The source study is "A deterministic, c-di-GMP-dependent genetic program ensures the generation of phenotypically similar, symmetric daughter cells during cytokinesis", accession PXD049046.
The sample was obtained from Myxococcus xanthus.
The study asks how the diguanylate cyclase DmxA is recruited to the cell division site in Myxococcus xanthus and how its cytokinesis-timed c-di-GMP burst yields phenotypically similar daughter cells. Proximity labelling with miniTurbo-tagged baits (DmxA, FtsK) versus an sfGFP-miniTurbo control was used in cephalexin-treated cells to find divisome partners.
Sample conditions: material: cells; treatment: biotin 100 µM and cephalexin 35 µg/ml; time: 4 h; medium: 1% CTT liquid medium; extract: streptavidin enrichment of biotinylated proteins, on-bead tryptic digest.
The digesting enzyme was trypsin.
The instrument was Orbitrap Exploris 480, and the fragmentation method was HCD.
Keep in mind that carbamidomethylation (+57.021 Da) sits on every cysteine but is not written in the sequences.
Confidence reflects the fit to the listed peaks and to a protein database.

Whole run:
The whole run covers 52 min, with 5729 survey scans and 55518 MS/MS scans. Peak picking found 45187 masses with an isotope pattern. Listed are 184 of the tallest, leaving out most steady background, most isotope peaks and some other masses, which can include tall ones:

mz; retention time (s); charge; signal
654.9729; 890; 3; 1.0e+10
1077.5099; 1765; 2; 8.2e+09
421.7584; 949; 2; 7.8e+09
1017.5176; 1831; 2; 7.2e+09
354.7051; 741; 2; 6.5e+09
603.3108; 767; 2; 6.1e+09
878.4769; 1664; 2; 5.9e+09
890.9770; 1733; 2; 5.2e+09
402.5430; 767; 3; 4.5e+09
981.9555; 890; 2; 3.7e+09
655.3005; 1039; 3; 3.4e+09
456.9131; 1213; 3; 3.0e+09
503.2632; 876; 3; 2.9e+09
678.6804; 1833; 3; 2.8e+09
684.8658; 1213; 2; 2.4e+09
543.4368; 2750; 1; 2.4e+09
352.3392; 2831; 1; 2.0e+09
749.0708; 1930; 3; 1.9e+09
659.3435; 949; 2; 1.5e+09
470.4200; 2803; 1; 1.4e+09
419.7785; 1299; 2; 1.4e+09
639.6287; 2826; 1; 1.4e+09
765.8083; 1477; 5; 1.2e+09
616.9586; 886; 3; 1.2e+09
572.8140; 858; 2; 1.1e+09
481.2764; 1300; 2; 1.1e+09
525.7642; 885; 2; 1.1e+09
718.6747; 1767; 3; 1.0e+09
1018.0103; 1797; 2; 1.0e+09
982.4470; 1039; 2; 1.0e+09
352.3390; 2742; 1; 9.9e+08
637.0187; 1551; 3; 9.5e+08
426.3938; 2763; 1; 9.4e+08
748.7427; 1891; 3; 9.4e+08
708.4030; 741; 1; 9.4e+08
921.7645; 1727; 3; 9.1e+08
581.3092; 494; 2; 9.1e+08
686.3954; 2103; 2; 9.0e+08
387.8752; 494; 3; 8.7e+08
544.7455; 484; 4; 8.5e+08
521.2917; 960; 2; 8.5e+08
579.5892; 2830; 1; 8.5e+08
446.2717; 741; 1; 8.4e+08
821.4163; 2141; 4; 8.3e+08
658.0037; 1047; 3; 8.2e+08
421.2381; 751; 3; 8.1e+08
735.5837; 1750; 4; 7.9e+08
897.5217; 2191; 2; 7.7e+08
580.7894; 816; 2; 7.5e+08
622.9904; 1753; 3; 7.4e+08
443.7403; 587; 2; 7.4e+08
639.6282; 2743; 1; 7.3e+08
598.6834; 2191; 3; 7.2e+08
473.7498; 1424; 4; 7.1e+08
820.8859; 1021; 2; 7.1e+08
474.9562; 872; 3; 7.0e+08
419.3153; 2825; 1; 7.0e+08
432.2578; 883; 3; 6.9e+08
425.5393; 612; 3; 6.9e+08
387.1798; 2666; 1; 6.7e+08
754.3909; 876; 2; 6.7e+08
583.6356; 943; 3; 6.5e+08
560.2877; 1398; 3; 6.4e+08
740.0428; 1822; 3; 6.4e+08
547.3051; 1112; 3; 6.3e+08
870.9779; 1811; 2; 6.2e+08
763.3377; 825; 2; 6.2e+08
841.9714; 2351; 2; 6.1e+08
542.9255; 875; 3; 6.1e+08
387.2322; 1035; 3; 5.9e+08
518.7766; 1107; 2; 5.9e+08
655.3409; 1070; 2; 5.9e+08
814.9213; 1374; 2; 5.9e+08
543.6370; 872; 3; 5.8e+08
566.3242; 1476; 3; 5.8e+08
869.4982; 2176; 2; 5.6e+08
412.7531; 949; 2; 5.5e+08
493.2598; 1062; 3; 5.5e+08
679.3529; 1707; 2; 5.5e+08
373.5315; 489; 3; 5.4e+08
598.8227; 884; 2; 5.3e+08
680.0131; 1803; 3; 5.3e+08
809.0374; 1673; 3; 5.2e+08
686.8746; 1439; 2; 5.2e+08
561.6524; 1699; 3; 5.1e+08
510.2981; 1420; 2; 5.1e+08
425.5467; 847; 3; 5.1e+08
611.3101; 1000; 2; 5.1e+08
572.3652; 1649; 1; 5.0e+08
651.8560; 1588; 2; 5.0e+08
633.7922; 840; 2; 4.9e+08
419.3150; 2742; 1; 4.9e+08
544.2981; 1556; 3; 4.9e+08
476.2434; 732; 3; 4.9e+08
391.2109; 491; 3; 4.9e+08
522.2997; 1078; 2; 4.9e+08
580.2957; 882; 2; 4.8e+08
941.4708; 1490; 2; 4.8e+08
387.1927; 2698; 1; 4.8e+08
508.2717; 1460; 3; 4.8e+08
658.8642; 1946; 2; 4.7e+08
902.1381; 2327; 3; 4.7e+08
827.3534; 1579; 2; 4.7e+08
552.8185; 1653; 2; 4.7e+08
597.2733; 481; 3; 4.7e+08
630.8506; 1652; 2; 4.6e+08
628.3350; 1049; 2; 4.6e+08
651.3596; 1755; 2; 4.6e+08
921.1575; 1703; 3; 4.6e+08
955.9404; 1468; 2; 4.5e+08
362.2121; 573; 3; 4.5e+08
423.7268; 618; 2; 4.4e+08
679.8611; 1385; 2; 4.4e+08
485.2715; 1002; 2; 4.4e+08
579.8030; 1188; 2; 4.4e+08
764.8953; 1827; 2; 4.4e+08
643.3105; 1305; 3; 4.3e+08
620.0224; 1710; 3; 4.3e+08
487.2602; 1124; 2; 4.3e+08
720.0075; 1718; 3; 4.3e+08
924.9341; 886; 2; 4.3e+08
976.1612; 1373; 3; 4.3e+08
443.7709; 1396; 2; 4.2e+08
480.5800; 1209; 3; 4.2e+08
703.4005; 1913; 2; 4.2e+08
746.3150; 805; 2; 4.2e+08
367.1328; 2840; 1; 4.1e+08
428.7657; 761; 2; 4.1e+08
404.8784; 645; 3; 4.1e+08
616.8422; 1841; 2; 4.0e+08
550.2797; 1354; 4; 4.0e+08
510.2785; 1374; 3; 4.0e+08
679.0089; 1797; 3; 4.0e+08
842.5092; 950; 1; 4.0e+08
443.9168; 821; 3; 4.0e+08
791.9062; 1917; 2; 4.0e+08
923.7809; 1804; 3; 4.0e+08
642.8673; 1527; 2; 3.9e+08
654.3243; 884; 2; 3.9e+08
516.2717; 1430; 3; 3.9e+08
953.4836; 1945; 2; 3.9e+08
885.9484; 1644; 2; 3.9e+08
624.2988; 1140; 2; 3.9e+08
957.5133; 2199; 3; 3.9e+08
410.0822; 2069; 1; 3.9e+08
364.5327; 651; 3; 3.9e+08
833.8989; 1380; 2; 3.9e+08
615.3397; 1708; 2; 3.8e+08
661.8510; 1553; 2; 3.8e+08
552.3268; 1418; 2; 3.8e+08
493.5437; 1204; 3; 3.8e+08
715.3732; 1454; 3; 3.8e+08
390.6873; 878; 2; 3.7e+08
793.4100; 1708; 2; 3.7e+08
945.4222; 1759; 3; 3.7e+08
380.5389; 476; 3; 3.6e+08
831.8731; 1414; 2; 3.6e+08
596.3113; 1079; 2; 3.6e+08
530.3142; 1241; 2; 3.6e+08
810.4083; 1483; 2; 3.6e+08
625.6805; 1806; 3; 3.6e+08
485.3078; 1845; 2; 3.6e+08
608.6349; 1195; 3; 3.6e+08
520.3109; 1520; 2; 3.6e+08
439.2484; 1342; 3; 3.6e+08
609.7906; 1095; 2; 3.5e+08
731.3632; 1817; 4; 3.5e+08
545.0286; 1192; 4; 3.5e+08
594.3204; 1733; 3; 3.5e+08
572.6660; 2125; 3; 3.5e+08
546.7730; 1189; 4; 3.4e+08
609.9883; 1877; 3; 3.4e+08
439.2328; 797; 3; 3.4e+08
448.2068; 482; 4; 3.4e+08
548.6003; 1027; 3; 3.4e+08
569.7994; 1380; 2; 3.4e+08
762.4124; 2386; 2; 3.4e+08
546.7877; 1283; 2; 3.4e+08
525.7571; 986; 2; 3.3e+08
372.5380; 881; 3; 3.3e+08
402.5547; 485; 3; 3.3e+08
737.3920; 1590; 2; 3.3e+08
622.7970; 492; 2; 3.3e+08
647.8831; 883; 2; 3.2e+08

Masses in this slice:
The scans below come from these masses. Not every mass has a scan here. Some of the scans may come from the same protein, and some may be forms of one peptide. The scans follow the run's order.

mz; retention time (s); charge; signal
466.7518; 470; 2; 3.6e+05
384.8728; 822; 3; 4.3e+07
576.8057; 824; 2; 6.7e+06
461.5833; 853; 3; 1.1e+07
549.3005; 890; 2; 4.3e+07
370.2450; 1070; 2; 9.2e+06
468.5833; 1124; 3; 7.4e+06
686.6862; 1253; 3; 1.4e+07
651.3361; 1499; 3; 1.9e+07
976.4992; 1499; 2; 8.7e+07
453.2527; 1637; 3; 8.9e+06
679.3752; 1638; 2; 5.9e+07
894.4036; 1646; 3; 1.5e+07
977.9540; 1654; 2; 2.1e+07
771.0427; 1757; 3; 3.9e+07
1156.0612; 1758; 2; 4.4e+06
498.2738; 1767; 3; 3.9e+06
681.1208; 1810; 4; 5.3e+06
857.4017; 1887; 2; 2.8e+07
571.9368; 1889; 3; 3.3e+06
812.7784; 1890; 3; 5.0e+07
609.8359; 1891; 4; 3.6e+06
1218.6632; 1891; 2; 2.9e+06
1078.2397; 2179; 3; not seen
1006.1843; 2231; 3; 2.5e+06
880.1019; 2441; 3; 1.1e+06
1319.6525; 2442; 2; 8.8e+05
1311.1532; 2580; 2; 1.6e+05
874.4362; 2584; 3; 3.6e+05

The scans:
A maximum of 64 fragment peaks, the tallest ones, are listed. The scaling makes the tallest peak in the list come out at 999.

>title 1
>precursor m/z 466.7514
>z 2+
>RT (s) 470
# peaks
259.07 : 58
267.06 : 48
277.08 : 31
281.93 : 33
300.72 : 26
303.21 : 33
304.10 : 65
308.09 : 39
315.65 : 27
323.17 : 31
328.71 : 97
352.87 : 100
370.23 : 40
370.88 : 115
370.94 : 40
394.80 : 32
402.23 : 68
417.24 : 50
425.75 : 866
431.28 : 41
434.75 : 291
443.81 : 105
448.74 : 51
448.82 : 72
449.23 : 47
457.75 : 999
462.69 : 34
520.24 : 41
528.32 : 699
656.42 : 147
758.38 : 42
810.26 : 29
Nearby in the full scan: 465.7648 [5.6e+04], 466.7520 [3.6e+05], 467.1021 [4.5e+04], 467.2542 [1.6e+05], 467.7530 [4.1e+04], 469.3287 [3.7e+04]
Possible sequences:
#1 EM[Oxidation]KPQKR, 0.99
From: Methylenetetrahydrofolate--tRNA-(uracil-5-)-methyltransferase TrmFO (trmFO, Q9S449)
Fragment annotation: b2-H2O at 259.07 | b2 at 277.08 | y2 at 303.21 | b5++ at 315.65 | y5++ at 328.71 | y6-CH4SO++ at 370.23 | y6++ at 402.23 | y3 at 431.28 | parent-CH4SO++ at 434.75 | parent-H2O++ at 457.75 | y4 at 528.32 | y5 at 656.42 | b6 at 758.38

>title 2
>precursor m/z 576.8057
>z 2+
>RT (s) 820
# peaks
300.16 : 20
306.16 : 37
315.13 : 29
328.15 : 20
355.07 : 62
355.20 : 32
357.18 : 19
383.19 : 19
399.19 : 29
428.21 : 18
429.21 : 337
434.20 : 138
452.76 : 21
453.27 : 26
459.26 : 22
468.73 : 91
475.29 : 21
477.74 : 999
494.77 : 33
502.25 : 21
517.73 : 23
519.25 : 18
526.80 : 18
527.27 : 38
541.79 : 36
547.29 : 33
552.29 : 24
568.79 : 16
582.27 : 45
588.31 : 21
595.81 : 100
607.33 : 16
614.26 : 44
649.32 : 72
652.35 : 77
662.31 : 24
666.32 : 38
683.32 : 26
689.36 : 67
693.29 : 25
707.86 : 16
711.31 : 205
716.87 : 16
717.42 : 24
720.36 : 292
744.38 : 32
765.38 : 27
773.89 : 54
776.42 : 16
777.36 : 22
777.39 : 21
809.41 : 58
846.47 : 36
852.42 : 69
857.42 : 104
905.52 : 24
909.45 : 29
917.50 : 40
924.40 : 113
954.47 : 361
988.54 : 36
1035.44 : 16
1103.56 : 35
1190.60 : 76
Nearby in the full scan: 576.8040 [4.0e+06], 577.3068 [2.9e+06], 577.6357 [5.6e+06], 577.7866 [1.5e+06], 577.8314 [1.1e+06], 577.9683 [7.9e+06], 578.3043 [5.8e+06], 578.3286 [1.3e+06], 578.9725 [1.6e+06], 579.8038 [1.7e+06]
Possible sequences:
#1 VVPHAFEEPK, 0.99
From: Methylenetetrahydrofolate--tRNA-(uracil-5-)-methyltransferase TrmFO (trmFO, Q9S449)
Fragment annotation: int. PHA at 306.16 | y3-H2O at 355.20 | y7++ at 429.21 | y8-H2O++ at 468.73 | y8++ at 477.74 | y4 at 502.25 | y9++ at 527.27 | int. PHAFE at 582.27 | y5 at 649.32 | int. PHAFEE at 711.31 | y6 at 720.36 | y7 at 857.42 | b8 at 909.45 | y8 at 954.47
Probable co-eluting peptide: VFKGDSLVASK, charge 2, m/z 575.83; its peaks: b5 at 547.29 | y8 at 776.42 | b8 at 846.47 | b9 at 917.50

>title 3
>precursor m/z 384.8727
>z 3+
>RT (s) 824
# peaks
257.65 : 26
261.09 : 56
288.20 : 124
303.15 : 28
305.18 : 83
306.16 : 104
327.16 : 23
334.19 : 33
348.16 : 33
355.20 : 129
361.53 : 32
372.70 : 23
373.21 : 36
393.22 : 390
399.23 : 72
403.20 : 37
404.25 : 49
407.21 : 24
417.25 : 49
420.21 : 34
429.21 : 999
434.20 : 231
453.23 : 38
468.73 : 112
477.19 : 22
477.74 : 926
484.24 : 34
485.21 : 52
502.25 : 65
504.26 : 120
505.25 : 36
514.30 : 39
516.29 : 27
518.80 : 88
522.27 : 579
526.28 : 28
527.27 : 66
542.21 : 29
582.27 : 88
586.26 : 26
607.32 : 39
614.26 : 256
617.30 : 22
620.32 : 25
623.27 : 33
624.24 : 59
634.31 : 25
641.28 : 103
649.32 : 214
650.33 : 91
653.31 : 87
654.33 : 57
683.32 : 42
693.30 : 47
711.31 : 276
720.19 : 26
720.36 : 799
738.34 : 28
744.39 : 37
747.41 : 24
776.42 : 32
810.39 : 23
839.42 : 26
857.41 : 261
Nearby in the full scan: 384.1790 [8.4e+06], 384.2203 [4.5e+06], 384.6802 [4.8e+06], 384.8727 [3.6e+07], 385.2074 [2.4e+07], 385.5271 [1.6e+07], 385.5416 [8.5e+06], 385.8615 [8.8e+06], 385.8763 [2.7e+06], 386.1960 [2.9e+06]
Same neutral mass as scan 2, in a different charge state and at about the same time. Recurring here: that scan's y4, y5, y6, y7, y7++, y8++ and y9++.
Possible sequences:
#1 VVPHAFEEPK, 0.99
From: Methylenetetrahydrofolate--tRNA-(uracil-5-)-methyltransferase TrmFO (trmFO, Q9S449)
Fragment annotation: int. PHA at 306.16 | int. VPH at 334.19 | int. AFE at 348.16 | y3-H2O at 355.20 | y3 at 373.21 | y7-H2O++ at 420.21 | y7++ at 429.21 | int. PHAF at 453.23 | y8-H2O++ at 468.73 | y8++ at 477.74 | y4-H2O at 484.24 | int. HAFE at 485.21 | y4 at 502.25 | y9++ at 527.27 | int. PHAFE at 582.27 | y5 at 649.32 | int. PHAFEE at 711.31 | y6 at 720.36 | y7 at 857.41
Probable co-eluting peptide: VFKGDSLVASK, charge 3, m/z 384.22; its peaks: y3 at 305.18 | y4 at 404.25 | b7 at 747.41 | y8 at 776.42

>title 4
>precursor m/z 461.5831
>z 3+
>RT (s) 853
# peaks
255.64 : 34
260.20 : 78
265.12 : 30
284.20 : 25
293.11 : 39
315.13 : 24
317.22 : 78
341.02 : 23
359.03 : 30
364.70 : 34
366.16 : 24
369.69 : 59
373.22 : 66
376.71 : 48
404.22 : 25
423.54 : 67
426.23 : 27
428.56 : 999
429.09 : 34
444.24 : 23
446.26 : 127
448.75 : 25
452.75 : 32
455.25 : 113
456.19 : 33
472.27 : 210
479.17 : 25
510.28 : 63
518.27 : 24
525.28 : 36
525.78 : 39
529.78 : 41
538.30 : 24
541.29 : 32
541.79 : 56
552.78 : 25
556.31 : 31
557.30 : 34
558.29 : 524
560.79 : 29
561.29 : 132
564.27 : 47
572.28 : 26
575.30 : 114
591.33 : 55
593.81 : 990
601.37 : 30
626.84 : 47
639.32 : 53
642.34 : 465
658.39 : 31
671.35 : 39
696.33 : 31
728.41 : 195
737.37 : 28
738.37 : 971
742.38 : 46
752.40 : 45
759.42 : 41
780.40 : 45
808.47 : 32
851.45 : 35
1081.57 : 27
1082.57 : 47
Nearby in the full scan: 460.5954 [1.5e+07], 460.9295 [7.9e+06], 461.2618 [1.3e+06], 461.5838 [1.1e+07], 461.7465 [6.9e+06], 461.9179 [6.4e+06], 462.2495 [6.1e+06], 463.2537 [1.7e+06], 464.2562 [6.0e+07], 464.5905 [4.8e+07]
Possible sequences:
#1 VPAGDALAVERER, 0.99
From: Methylenetetrahydrofolate--tRNA-(uracil-5-)-methyltransferase TrmFO (trmFO, Q9S449)
Fragment annotation: int. LAV at 284.20 | int. AGDA at 315.13 | y12+++ at 428.56 | y8++ at 472.27 | y9++ at 529.78 | y10++ at 558.29 | y4-NH3 at 572.28 | y11++ at 593.81 | y12++ at 642.34 | y5-NH3 at 671.35 | y6-NH3 at 742.38
Probable co-eluting peptide: AIYEEGLK, charge 2, m/z 461.75; its peaks: y2 at 260.20 | y3 at 317.22 | y4 at 446.26 | y5 at 575.30 | y6 at 738.37 | y7 at 851.45

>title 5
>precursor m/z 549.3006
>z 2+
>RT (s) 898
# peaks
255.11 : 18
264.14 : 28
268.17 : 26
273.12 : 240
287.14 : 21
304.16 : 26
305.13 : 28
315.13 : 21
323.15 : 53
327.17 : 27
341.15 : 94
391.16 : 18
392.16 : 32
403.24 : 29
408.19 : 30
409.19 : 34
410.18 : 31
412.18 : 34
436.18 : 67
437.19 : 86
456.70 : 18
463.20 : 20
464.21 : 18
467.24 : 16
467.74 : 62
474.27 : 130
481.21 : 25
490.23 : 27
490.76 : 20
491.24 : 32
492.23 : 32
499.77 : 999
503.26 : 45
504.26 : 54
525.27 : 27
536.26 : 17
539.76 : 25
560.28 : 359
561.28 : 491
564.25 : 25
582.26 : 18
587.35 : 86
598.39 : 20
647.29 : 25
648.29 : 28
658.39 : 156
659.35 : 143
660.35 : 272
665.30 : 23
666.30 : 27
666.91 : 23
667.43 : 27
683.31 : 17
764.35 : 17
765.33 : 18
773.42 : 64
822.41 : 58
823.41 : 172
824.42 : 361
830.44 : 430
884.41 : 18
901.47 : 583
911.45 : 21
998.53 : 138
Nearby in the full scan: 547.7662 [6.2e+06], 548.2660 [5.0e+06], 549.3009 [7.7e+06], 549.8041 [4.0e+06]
Possible sequences:
#1 VPAGDALAVER, 0.99
From: Methylenetetrahydrofolate--tRNA-(uracil-5-)-methyltransferase TrmFO (trmFO, Q9S449)
Fragment annotation: b3 at 268.17 | y2-NH3 at 287.14 | y2 at 304.16 | int. AGDA at 315.13 | int. PAGD at 341.15 | y3 at 403.24 | int. PAGDA at 412.18 | y4 at 474.27 | y10-H2O++ at 490.76 | y10++ at 499.77 | int. PAGDAL at 525.27 | y5 at 587.35 | y6 at 658.39 | y7 at 773.42 | y8 at 830.44 | y9 at 901.47 | y10 at 998.53

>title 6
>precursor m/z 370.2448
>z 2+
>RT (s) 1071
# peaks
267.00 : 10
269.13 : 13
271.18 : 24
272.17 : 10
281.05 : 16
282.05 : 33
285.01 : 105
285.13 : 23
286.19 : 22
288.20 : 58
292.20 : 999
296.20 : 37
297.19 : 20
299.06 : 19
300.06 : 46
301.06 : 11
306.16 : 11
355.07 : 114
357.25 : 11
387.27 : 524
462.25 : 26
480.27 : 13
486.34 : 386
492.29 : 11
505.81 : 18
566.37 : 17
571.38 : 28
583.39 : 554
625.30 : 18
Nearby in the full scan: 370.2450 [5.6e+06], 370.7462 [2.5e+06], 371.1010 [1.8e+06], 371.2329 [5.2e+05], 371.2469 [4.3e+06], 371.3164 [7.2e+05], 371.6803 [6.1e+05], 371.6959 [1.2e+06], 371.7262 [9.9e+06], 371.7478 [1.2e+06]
Possible sequences:
#1 GVPVVLR, 0.85
From: Methylenetetrahydrofolate--tRNA-(uracil-5-)-methyltransferase TrmFO (trmFO, Q9S449)
Fragment annotation: y2-NH3 at 271.18 | y2 at 288.20 | y5++ at 292.20 | int. VPV at 296.20 | y3 at 387.27 | y4 at 486.34 | y5-NH3 at 566.37 | y5 at 583.39

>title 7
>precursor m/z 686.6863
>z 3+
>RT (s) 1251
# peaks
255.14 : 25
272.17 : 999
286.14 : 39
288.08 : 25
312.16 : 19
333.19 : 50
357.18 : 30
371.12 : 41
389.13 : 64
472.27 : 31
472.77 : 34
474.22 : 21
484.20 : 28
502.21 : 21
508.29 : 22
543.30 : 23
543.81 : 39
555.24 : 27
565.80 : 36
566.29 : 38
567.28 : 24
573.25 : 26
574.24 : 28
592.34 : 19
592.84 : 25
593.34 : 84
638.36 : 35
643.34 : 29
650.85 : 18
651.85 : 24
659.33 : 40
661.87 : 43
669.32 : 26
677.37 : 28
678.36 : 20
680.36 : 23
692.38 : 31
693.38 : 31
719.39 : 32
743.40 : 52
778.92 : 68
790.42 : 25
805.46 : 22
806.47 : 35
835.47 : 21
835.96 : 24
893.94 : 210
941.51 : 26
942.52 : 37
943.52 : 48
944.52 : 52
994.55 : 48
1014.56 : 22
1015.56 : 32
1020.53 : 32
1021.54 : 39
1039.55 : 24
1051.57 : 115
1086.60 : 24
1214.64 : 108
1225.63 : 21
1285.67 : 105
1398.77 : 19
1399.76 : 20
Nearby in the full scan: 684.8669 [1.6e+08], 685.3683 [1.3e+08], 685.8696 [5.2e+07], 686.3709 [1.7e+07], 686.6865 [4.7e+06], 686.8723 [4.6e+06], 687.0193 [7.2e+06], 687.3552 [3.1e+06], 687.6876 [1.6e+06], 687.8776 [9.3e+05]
Possible sequences:
#1 GDDTLAYGPMKPVGLRDPR, 0.90
From: Methylenetetrahydrofolate--tRNA-(uracil-5-)-methyltransferase TrmFO (trmFO, Q9S449)
Fragment annotation: y2-NH3 at 255.14 | y2 at 272.17 | b3 at 288.08 | b4-H2O at 371.12 | b4 at 389.13 | a5 at 474.22 | b5-H2O at 484.20 | b5 at 502.21 | y4 at 543.30 | b6-H2O at 555.24 | b6 at 573.25 | int. PVGLRD at 638.36 | y12++ at 661.87 | y13++ at 743.40 | y14++ at 778.92 | y15++ at 835.47 | y15++ isotope at 835.96 | b17++ at 893.94

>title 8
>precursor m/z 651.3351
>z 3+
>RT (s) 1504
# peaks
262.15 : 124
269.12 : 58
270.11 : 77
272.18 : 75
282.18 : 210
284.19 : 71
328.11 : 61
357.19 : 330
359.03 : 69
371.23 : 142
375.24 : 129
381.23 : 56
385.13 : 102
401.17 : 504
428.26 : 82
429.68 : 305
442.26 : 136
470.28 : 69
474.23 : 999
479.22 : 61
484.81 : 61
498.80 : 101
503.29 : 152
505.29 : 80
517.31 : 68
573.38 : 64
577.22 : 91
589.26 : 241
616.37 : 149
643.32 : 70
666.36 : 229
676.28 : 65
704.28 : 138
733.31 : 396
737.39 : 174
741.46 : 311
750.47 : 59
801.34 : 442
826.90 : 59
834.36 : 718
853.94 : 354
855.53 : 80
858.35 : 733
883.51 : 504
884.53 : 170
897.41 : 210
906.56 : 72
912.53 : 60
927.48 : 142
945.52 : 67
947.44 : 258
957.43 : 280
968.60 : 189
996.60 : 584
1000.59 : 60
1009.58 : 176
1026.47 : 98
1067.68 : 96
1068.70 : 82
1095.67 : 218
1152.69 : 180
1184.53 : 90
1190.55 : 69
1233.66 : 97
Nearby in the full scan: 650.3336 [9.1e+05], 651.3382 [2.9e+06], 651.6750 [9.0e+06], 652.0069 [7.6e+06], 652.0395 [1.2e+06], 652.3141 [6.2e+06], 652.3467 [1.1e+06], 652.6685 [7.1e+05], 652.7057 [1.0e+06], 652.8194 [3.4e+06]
Possible sequences:
#1 VTVIGGGLAGTECAYQLSR, 0.90
From: Methylenetetrahydrofolate--tRNA-(uracil-5-)-methyltransferase TrmFO (trmFO, Q9S449)
Fragment annotation: y2 at 262.15 | b3-H2O at 282.18 | y3 at 375.24 | y4 at 503.29 | y5 at 666.36 | y6 at 737.39 | y16++ at 826.90 | y8 at 1026.47 | y10 at 1184.53
Probable co-eluting peptide: VFNVRPGLIVGPDDPSDR, charge 3, m/z 651.68; its peaks: y4 at 474.23 | y5 at 589.26 | y6 at 704.28 | y7 at 801.34 | y8 at 858.35 | b8 at 883.51 | y9 at 957.43 | b9 at 996.60 | b10 at 1095.67 | b11 at 1152.69

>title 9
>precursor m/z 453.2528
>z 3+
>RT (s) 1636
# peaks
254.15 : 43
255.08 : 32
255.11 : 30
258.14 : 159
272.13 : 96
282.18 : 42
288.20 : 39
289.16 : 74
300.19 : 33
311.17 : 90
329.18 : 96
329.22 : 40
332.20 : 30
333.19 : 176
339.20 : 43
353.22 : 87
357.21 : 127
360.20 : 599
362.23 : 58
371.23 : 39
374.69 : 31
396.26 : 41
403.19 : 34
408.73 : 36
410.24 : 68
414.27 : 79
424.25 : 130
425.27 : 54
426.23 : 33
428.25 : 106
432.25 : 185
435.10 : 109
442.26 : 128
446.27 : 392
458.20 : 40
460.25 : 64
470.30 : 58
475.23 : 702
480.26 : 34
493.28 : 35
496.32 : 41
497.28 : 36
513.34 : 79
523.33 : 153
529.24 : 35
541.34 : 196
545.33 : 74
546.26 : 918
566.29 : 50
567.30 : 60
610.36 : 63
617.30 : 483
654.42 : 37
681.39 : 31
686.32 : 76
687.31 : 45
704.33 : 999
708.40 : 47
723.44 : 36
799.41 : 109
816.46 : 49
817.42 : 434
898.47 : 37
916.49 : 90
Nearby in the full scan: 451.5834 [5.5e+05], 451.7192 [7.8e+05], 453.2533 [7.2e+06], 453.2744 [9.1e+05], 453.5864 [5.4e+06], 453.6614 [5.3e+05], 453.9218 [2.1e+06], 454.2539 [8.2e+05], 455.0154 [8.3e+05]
Possible sequences:
#1 ALGSLVLSAADANR, 0.99
From: Methylenetetrahydrofolate--tRNA-(uracil-5-)-methyltransferase TrmFO (trmFO, Q9S449)
Fragment annotation: int. LGS at 258.14 | y2-NH3 at 272.13 | int. SLV-H2O at 282.18 | y2 at 289.16 | int. SLV at 300.19 | b4-H2O at 311.17 | b4 at 329.18 | int. GSLV at 357.21 | y3 at 360.20 | int. LGSL at 371.23 | b5-H2O at 424.25 | y4-NH3 at 458.20 | y4 at 475.23 | a6 at 513.34 | b6-H2O at 523.33 | y5-NH3 at 529.24 | b6 at 541.34 | y5 at 546.26 | y6 at 617.30 | b7 at 654.42 | y7-H2O at 686.32 | y7 at 704.33 | b8-H2O at 723.44 | y8-H2O at 799.41 | y8 at 817.42 | y9-H2O at 898.47 | y9 at 916.49

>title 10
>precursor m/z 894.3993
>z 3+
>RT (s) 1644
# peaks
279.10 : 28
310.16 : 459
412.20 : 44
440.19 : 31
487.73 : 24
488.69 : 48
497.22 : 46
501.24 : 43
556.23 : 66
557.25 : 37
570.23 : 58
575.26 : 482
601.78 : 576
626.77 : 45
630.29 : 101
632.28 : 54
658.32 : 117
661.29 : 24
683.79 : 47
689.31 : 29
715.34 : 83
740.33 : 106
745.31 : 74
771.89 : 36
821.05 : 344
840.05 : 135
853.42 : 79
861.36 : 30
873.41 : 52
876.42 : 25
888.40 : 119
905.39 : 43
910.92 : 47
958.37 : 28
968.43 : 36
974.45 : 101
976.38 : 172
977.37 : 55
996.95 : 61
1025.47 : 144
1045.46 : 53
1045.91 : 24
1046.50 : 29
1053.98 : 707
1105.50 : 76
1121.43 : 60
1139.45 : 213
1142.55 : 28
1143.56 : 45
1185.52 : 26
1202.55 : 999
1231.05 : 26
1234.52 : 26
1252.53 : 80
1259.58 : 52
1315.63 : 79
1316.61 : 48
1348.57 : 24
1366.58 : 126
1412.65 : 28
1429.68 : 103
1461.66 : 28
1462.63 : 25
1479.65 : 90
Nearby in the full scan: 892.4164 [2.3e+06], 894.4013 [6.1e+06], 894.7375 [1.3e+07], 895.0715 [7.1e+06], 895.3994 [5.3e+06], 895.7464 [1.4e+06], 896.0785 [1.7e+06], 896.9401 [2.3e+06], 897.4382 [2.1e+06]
Possible sequences: no reliable match

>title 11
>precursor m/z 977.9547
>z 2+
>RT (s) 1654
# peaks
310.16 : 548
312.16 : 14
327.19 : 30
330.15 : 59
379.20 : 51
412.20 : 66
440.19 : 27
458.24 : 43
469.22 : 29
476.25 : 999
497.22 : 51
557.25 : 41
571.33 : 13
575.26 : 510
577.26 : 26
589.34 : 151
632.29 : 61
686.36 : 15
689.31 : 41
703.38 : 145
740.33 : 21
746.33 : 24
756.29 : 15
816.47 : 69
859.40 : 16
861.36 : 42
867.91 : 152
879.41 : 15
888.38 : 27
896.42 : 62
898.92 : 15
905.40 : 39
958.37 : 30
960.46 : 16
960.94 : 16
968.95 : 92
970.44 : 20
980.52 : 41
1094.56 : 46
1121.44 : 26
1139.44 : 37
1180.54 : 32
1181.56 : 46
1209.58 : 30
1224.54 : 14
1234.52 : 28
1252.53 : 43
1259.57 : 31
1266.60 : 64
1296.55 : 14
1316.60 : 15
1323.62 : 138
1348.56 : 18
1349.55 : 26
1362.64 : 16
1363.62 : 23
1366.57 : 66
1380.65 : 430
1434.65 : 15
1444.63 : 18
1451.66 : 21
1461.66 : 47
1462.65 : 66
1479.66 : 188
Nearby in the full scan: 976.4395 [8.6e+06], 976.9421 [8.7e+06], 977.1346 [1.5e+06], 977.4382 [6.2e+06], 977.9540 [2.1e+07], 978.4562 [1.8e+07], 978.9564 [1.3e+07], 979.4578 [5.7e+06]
Possible sequences:
#1 YGK[Biotin]GGGDDYLNLPMTK, 0.90
From: Methylenetetrahydrofolate--tRNA-(uracil-5-)-methyltransferase TrmFO (trmFO, Q9S449)
Fragment annotation: int. PMT at 330.15 | y3 at 379.20 | int. GK[Biotin] at 412.20 | y4-H2O at 458.24 | int. GK[Biotin]G at 469.22 | y4 at 476.25 | b3-H2O at 557.25 | y5-H2O at 571.33 | b3 at 575.26 | y5 at 589.34 | b4 at 632.29 | y6-NH3 at 686.36 | b5 at 689.31 | y6 at 703.38 | b12++ at 740.33 | b6 at 746.33 | y7 at 816.47 | y14-NH3++ at 859.40 | b7 at 861.36 | y14++ at 867.91 | y15++ at 896.42 | b8-H2O at 958.37 | parent-H2O++ at 968.95 | y9 at 1094.56 | b9-H2O at 1121.44 | b9 at 1139.44 | y10 at 1209.58 | a10 at 1224.54 | b10-H2O at 1234.52 | b10 at 1252.53 | y11 at 1266.60 | y12 at 1323.62 | b11-H2O at 1348.56 | b11-NH3 at 1349.55 | y13-H2O at 1362.64 | y13-NH3 at 1363.62 | b11 at 1366.57 | y13 at 1380.65 | a12 at 1451.66 | b12-H2O at 1461.66 | b12 at 1479.66

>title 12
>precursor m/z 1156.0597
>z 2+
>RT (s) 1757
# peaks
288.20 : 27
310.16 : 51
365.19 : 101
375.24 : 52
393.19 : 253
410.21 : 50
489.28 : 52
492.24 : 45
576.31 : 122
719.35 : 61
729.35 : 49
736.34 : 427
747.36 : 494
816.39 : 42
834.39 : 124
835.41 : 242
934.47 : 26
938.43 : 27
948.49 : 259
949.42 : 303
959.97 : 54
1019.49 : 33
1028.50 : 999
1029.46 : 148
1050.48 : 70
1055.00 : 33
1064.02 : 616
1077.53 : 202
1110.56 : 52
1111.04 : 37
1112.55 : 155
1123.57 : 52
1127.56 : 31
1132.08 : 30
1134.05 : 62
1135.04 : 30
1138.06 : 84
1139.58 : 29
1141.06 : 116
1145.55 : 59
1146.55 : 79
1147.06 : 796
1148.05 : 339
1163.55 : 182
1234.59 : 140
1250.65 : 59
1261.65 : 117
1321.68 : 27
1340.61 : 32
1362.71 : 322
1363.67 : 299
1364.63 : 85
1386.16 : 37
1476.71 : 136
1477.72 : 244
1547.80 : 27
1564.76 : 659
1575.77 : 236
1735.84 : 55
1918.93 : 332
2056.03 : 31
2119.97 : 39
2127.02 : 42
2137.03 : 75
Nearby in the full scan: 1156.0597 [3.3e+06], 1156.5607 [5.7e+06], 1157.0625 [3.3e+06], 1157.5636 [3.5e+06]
Possible sequences:
#1 SPAHK[Biotin]SDTLAELVCSNSLR, 0.90
From: Methylenetetrahydrofolate--tRNA-(uracil-5-)-methyltransferase TrmFO (trmFO, Q9S449)
Fragment annotation: y2 at 288.20 | a4 at 365.19 | y3 at 375.24 | b4 at 393.19 | y4 at 489.28 | int. HK[Biotin] at 492.24 | y5 at 576.31 | b5-H2O at 729.35 | y6 at 736.34 | b5 at 747.36 | b6-H2O at 816.39 | b6 at 834.39 | y7 at 835.41 | y8 at 948.49 | b7 at 949.42 | y15++ at 959.97 | y16-H2O++ at 1019.49 | y16++ at 1028.50 | b8 at 1050.48 | y17-H2O++ at 1055.00 | y17++ at 1064.02 | y9 at 1077.53 | y18++ at 1112.55 | b9-H2O at 1145.55 | b9-H2O isotope at 1146.55 | parent-H2O++ at 1147.06 | b9 at 1163.55 | b10 at 1234.59 | y11 at 1261.65 | y12 at 1362.71 | b12 at 1476.71 | y13 at 1477.72 | y14 at 1564.76 | b13 at 1575.77 | b14 at 1735.84 | y15 at 1918.93 | y16 at 2056.03 | b18-NH3 at 2119.97 | y17 at 2127.02 | b18 at 2137.03

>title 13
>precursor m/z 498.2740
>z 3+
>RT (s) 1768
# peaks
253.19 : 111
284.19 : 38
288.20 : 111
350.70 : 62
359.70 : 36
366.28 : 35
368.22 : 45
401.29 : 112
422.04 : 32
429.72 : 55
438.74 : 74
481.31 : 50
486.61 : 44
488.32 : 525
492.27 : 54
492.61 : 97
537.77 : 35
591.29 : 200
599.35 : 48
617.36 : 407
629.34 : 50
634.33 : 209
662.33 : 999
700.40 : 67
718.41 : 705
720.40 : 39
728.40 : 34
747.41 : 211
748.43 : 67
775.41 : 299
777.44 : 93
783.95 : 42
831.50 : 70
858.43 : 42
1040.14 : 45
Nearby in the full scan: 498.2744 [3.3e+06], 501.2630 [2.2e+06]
Possible sequences:
#1 ERFSAAITESLLR, 0.99
From: Methylenetetrahydrofolate--tRNA-(uracil-5-)-methyltransferase TrmFO (trmFO, Q9S449)
Fragment annotation: y2 at 288.20 | y6-H2O++ at 350.70 | y6++ at 359.70 | y3 at 401.29 | b8++ at 438.74 | y4 at 488.32 | parent-NH3+++ at 492.61 | b10-H2O++ at 537.77 | b5 at 591.29 | y5-H2O at 599.35 | y5 at 617.36 | a6 at 634.33 | b6 at 662.33 | y6-H2O at 700.40 | y6 at 718.41 | a7 at 747.41 | b7 at 775.41 | y7 at 831.50

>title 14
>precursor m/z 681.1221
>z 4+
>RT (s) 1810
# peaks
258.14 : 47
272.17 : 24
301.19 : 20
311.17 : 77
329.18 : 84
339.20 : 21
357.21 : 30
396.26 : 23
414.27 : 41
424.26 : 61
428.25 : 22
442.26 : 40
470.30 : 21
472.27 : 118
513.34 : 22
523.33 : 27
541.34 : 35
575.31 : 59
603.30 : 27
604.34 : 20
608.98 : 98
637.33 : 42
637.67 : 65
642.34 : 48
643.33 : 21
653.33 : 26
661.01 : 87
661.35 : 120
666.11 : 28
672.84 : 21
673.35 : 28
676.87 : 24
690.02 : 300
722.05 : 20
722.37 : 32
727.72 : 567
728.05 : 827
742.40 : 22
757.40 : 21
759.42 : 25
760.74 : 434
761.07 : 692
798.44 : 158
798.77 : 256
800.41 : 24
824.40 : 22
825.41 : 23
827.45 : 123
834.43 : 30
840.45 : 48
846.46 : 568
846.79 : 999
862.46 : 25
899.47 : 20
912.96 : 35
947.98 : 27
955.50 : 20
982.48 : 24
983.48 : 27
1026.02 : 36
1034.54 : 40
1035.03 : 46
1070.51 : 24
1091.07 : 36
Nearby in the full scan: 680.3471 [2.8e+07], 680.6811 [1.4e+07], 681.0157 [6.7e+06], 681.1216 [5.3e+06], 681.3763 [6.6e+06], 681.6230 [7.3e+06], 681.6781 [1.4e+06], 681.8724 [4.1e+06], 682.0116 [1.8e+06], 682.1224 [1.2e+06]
Possible sequences:
#1 ALGSLVLSAADANRVPAGDALAVERER, 0.90
From: Methylenetetrahydrofolate--tRNA-(uracil-5-)-methyltransferase TrmFO (trmFO, Q9S449)
Fragment annotation: int. LGS at 258.14 | a4 at 301.19 | b4-H2O at 311.17 | b4 at 329.18 | int. GSLV at 357.21 | a5 at 414.27 | b5-H2O at 424.26 | b5 at 442.26 | y8++ at 472.27 | a6 at 513.34 | b6-H2O at 523.33 | b6 at 541.34 | y16+++ at 575.31 | y18+++ at 637.33 | y18+++ isotope at 637.67 | y12++ at 642.34 | y19+++ at 661.01 | y19+++ isotope at 661.35 | parent-NH3++++ at 676.87 | y20+++ at 690.02 | y21+++ at 727.72 | y21+++ isotope at 728.05 | y6-NH3 at 742.40 | y6 at 759.42 | y22+++ at 760.74 | y22+++ isotope at 761.07 | y23+++ at 798.44 | y23+++ isotope at 798.77 | y24+++ at 827.45 | y25+++ at 846.46 | y25+++ isotope at 846.79 | y16++ at 862.46 | y18++ at 955.50 | y19-NH3++ at 982.48 | y20-NH3++ at 1026.02 | y20++ at 1034.54 | y21++ at 1091.07

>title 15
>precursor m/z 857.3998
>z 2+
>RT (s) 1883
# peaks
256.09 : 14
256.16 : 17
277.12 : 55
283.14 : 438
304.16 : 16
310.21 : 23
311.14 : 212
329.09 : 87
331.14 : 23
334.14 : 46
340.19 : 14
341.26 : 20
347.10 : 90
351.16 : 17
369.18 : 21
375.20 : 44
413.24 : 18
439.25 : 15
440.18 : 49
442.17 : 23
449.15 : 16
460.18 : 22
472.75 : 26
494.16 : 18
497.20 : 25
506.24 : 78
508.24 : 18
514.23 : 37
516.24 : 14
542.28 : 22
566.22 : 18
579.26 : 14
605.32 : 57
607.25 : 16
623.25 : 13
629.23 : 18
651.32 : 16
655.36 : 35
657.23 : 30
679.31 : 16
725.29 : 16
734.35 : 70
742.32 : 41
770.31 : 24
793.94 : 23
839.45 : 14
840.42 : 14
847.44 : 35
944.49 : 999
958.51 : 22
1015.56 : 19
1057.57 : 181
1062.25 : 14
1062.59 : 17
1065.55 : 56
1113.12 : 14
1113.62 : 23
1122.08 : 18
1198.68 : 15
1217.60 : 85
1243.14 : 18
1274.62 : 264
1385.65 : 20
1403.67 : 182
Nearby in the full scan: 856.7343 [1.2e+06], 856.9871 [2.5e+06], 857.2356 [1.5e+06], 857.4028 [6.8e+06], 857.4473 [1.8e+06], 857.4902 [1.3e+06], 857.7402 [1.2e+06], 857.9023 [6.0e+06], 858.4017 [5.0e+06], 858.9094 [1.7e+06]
Possible sequences:
#1 YFEGCLPIEVMAER, 0.99
From: Methylenetetrahydrofolate--tRNA-(uracil-5-)-methyltransferase TrmFO (trmFO, Q9S449)
Fragment annotation: int. FE at 277.12 | a2 at 283.14 | y2 at 304.16 | b2 at 311.14 | int. EGC-H2O at 329.09 | int. GCL at 331.14 | int. FEG at 334.14 | int. PIE at 340.19 | int. EGC at 347.10 | y3 at 375.20 | int. PIEV at 439.25 | b3 at 440.18 | int. EGCL at 460.18 | y8++ at 472.75 | b4 at 497.20 | y4 at 506.24 | b5 at 657.23 | y6 at 734.35 | a6 at 742.32 | b6 at 770.31 | y7 at 847.44 | y8 at 944.49 | y9 at 1057.57 | y10 at 1217.60 | y11 at 1274.62 | y12-H2O at 1385.65 | y12 at 1403.67

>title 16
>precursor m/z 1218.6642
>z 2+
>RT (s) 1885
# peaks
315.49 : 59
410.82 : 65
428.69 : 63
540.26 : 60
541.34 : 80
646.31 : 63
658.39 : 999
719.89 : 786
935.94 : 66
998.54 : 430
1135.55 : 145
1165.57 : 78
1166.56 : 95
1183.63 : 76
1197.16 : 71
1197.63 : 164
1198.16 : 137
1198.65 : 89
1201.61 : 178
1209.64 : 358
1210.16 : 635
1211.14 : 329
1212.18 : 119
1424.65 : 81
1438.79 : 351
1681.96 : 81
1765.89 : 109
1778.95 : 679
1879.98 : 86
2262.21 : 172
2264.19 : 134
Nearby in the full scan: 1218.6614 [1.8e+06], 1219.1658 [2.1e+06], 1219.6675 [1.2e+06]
Possible sequences:
#1 ALGSLVLSAADANRVPAGDALAVER, 0.90
From: Methylenetetrahydrofolate--tRNA-(uracil-5-)-methyltransferase TrmFO (trmFO, Q9S449)
Fragment annotation: b6 at 541.34 | y6 at 658.39 | b15++ at 719.89 | b11 at 998.54 | b13 at 1183.63 | parent-H2O++ at 1209.64 | parent-NH3++ at 1210.16 | b15 at 1438.79 | y18-NH3 at 1765.89 | b19 at 1778.95 | b24 at 2262.21

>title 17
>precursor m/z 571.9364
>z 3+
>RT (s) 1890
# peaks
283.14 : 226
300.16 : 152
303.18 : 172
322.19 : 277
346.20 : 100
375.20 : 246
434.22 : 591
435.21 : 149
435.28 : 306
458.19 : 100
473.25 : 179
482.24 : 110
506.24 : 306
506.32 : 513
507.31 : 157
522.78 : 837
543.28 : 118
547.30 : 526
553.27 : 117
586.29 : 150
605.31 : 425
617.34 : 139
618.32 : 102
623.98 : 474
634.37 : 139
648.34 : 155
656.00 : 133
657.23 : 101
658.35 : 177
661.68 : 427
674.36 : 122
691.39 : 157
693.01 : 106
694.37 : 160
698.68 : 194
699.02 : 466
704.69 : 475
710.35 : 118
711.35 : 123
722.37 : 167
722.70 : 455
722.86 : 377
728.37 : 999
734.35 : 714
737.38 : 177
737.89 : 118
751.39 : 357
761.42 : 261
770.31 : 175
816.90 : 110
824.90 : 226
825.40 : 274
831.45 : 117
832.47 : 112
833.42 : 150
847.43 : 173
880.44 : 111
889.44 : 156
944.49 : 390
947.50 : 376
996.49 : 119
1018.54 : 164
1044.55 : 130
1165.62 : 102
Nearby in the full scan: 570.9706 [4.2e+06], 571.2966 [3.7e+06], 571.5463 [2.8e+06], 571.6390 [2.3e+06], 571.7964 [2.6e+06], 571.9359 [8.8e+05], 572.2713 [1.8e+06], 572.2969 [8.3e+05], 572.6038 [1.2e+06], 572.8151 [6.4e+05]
Same neutral mass as scan 15, at another charge and at about the same time. Recurring here: that scan's b5, b6, y3, y4, y6, y7 and y8.
Possible sequences:
#1 YFEGCLPIEVMAER, 0.99
From: Methylenetetrahydrofolate--tRNA-(uracil-5-)-methyltransferase TrmFO (trmFO, Q9S449)
Fragment annotation: a2 at 283.14 | y3 at 375.20 | y4 at 506.24 | y5 at 605.31 | b5 at 657.23 | y6 at 734.35 | b6 at 770.31 | y7 at 847.43 | y8 at 944.49
Probable co-eluting peptide: KLGTGLFGGEGFIMQR, charge 3, m/z 570.97; its peaks: y2 at 303.18 | y3 at 434.22 | y4 at 547.30 | y5 at 694.37 | y6 at 751.39

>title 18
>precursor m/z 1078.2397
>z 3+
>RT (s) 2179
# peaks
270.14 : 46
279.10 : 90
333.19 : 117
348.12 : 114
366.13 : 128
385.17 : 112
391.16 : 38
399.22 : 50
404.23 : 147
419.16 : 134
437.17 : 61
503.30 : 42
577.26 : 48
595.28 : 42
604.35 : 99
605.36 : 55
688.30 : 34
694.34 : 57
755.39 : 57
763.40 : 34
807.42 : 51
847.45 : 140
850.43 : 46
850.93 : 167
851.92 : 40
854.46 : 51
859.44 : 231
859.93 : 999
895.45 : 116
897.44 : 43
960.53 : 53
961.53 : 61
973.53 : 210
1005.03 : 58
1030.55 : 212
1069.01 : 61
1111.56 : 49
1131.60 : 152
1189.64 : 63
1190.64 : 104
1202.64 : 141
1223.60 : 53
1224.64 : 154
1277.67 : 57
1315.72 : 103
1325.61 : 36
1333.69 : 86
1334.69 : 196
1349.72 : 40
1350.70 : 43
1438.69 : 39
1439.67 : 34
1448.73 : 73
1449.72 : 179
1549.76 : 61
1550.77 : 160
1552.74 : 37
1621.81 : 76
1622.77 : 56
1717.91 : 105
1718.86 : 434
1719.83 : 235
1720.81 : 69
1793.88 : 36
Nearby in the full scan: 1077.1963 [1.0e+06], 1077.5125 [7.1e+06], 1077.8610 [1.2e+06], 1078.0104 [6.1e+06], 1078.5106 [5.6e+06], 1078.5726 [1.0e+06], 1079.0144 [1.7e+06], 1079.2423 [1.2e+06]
Possible sequences:
#1 GVELVAGEVEQLPEDGPVVIATGPLTSDALTR, 0.90
From: Methylenetetrahydrofolate--tRNA-(uracil-5-)-methyltransferase TrmFO (trmFO, Q9S449)
Fragment annotation: b4 at 399.22 | int. PEDGPV at 595.28 | b8 at 755.39 | y7 at 763.40 | b9 at 854.46 | y9 at 973.53 | y20++ at 1005.03 | y10 at 1030.55 | b11 at 1111.56 | y11 at 1131.60 | y12 at 1202.64 | b12 at 1224.64 | y13 at 1315.72 | b16 at 1622.77 | b17 at 1719.83

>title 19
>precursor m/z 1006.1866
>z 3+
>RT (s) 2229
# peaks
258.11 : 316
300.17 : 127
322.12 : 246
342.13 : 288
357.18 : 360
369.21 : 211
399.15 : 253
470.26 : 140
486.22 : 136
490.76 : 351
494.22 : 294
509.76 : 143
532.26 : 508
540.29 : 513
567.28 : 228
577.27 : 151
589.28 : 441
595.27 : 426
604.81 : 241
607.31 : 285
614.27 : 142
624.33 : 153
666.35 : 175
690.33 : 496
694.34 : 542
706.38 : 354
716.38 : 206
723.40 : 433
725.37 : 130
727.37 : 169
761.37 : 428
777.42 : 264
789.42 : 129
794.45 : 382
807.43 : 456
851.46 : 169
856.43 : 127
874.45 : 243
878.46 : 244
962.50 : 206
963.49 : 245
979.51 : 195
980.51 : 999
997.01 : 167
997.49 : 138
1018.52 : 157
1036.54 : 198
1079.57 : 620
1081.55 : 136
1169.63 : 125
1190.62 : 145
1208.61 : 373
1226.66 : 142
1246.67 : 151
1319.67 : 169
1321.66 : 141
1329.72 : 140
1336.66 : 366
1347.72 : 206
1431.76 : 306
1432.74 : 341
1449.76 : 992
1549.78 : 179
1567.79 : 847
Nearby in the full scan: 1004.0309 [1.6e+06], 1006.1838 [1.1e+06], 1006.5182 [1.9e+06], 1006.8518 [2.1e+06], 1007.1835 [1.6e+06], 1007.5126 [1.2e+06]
Possible sequences:
#1 QPGVELVAGEVEQLPEDGPVVIATGPLTSD, 0.99
From: Methylenetetrahydrofolate--tRNA-(uracil-5-)-methyltransferase TrmFO (trmFO, Q9S449)
Fragment annotation: int. EQ at 258.11 | y3 at 322.12 | int. PED at 342.13 | int. VEQ at 357.18 | int. TGPL at 369.21 | int. PEDG at 399.15 | int. VEQL at 470.26 | int. EVEQ at 486.22 | b5-NH3 at 494.22 | y5 at 532.26 | y6 at 589.28 | b6-NH3 at 607.31 | b6 at 624.33 | y7 at 690.33 | b7-NH3 at 706.38 | b7 at 723.40 | y8 at 761.37 | b8-NH3 at 777.42 | b8 at 794.45 | b9 at 851.46 | y9-H2O at 856.43 | y9 at 874.45 | b10-H2O at 962.50 | b10 at 980.51 | b11 at 1079.57 | y12 at 1169.63 | b12 at 1208.61 | y13 at 1226.66 | b13 at 1336.66 | b14-NH3 at 1432.74 | b14 at 1449.76 | y16-H2O at 1549.78 | y16 at 1567.79

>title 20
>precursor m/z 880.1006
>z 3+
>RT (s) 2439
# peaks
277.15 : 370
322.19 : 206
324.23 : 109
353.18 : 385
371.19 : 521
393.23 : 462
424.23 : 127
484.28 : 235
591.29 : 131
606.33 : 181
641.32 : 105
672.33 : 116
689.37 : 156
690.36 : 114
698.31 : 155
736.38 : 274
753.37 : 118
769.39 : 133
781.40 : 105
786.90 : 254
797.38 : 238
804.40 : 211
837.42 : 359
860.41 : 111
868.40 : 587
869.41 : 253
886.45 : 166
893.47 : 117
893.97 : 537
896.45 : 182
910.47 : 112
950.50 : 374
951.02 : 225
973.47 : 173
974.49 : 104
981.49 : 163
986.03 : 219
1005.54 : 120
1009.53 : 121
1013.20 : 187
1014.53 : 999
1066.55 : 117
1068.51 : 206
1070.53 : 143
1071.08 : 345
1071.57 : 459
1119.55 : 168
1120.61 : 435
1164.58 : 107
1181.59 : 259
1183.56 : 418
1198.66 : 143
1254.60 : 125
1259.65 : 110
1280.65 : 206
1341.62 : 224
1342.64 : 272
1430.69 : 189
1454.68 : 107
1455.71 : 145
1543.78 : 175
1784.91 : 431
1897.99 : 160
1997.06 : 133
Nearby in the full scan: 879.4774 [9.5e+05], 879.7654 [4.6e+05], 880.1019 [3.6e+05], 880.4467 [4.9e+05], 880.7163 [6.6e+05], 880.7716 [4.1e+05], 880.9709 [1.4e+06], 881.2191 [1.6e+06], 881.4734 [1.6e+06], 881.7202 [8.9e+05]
Possible sequences:
#1 LYFYDSIAPILSADSIDM[Oxidation]NVAFR via the M+1 peak, 0.99
From: Methylenetetrahydrofolate--tRNA-(uracil-5-)-methyltransferase TrmFO (trmFO, Q9S449)
Fragment annotation: b2 at 277.15 | y2 at 322.19 | int. PIL at 324.23 | y3 at 393.23 | b3 at 424.23 | y5 at 606.33 | y6-CH4SO at 689.37 | y6 at 753.37 | y7-CH4SO at 804.40 | y7 at 868.40 | b8 at 973.47 | y8 at 981.49 | y9 at 1068.51 | b9 at 1070.53 | y10 at 1183.56 | y11 at 1254.60 | y12 at 1341.62 | y13 at 1454.68

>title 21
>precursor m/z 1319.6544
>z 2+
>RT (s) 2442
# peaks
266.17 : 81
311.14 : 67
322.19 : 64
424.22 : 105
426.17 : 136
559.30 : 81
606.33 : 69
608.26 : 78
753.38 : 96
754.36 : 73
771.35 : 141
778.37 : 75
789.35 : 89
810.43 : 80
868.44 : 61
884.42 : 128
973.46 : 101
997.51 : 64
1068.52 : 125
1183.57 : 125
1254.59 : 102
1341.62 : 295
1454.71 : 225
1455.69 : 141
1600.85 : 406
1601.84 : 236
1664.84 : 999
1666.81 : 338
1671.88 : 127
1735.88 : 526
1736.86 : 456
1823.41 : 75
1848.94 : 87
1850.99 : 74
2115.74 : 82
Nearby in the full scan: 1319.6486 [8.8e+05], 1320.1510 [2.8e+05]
Possible sequences:
#1 LYFYDSIAPILSADSIDM[Oxidation]NVAFR via the M+1 peak, 0.99
From: Methylenetetrahydrofolate--tRNA-(uracil-5-)-methyltransferase TrmFO (trmFO, Q9S449)
Fragment annotation: int. YF at 311.14 | y2 at 322.19 | b3 at 424.22 | int. FYD at 426.17 | y5 at 606.33 | y6 at 753.38 | b6-H2O at 771.35 | b6 at 789.35 | y16++ at 868.44 | b7-H2O at 884.42 | b8 at 973.46 | y9 at 1068.52 | y11 at 1254.59 | y12 at 1341.62 | y13 at 1454.71 | y15 at 1664.84 | y16-CH4SO at 1671.88 | y16 at 1735.88 | y17 at 1848.94

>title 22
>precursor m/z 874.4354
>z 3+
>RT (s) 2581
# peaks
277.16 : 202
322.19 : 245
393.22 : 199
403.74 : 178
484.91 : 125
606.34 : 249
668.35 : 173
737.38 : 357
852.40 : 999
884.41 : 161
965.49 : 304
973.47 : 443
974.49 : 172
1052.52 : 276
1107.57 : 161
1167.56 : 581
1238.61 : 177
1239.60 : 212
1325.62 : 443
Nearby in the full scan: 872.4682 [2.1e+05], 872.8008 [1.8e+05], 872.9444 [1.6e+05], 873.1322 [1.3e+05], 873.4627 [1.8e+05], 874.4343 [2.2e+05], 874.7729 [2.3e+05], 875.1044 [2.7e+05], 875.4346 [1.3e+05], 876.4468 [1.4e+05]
Possible sequences:
#1 LYFYDSIAPILSADSIDMNVAFR, 0.99
From: Methylenetetrahydrofolate--tRNA-(uracil-5-)-methyltransferase TrmFO (trmFO, Q9S449)
Fragment annotation: b2 at 277.16 | y2 at 322.19 | y3 at 393.22 | y5 at 606.34 | y6 at 737.38 | y7 at 852.40 | y8 at 965.49 | b8 at 973.47 | y9 at 1052.52 | y10 at 1167.56 | y12 at 1325.62

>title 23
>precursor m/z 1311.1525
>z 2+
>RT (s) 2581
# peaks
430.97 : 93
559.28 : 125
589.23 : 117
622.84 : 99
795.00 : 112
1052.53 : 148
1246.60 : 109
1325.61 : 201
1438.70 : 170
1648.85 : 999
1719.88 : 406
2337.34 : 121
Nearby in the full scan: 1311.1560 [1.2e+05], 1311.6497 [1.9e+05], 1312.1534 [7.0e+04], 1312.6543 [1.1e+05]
Possible sequences:
#1 LYFYDSIAPILSADSIDMNVAFR, 0.60
From: Methylenetetrahydrofolate--tRNA-(uracil-5-)-methyltransferase TrmFO (trmFO, Q9S449), if the peptide is right
Fragment annotation: y9 at 1052.53 | y12 at 1325.61 | y13 at 1438.70 | y15 at 1648.85 | y16 at 1719.88

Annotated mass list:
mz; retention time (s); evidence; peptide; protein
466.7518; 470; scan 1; EM[Oxidation]KPQKR; trmFO
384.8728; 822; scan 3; VVPHAFEEPK; trmFO
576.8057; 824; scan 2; VVPHAFEEPK; trmFO
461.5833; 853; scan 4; VPAGDALAVERER; trmFO
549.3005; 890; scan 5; VPAGDALAVER; trmFO
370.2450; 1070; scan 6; GVPVVLR; trmFO
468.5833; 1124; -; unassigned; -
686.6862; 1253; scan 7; GDDTLAYGPMKPVGLRDPR; trmFO
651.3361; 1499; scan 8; VTVIGGGLAGTECAYQLSR; trmFO
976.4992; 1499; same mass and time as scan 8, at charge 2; VTVIGGGLAGTECAYQLSR; trmFO
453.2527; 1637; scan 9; ALGSLVLSAADANR; trmFO
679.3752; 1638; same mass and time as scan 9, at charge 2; ALGSLVLSAADANR; trmFO
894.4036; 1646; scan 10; unassigned; -
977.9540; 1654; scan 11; YGK[Biotin]GGGDDYLNLPMTK; trmFO
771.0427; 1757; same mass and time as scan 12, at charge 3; SPAHK[Biotin]SDTLAELVCSNSLR; trmFO
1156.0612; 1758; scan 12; SPAHK[Biotin]SDTLAELVCSNSLR; trmFO
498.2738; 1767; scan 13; ERFSAAITESLLR; trmFO
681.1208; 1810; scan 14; ALGSLVLSAADANRVPAGDALAVERER; trmFO
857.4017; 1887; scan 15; YFEGCLPIEVMAER; trmFO
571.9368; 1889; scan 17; YFEGCLPIEVMAER; trmFO
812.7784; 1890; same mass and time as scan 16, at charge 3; ALGSLVLSAADANRVPAGDALAVER; trmFO
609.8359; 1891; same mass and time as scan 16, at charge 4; ALGSLVLSAADANRVPAGDALAVER; trmFO
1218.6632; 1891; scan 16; ALGSLVLSAADANRVPAGDALAVER; trmFO
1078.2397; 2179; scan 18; GVELVAGEVEQLPEDGPVVIATGPLTSDALTR; trmFO
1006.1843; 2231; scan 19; QPGVELVAGEVEQLPEDGPVVIATGPLTSD; trmFO
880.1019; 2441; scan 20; LYFYDSIAPILSADSIDM[Oxidation]NVAFR via the M+1 peak; trmFO
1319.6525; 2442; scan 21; LYFYDSIAPILSADSIDM[Oxidation]NVAFR via the M+1 peak; trmFO
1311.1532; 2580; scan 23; LYFYDSIAPILSADSIDMNVAFR (uncertain); trmFO, if the peptide is right
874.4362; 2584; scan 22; LYFYDSIAPILSADSIDMNVAFR; trmFO

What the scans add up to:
- Scans 1, 2, 3, 4, 5, 6, 7, 8, 9, 11, 12, 13, 14, 15, 16, 17, 18, 19, 20, 21 and 22: 17 peptides of Methylenetetrahydrofolate--tRNA-(uracil-5-)-methyltransferase TrmFO (trmFO, Q9S449). These scans cover residues 8-26, 28-60, 77-148, 158-180, 184-199 and 215-257 of its 457 residues. Scan 23 may belong here too.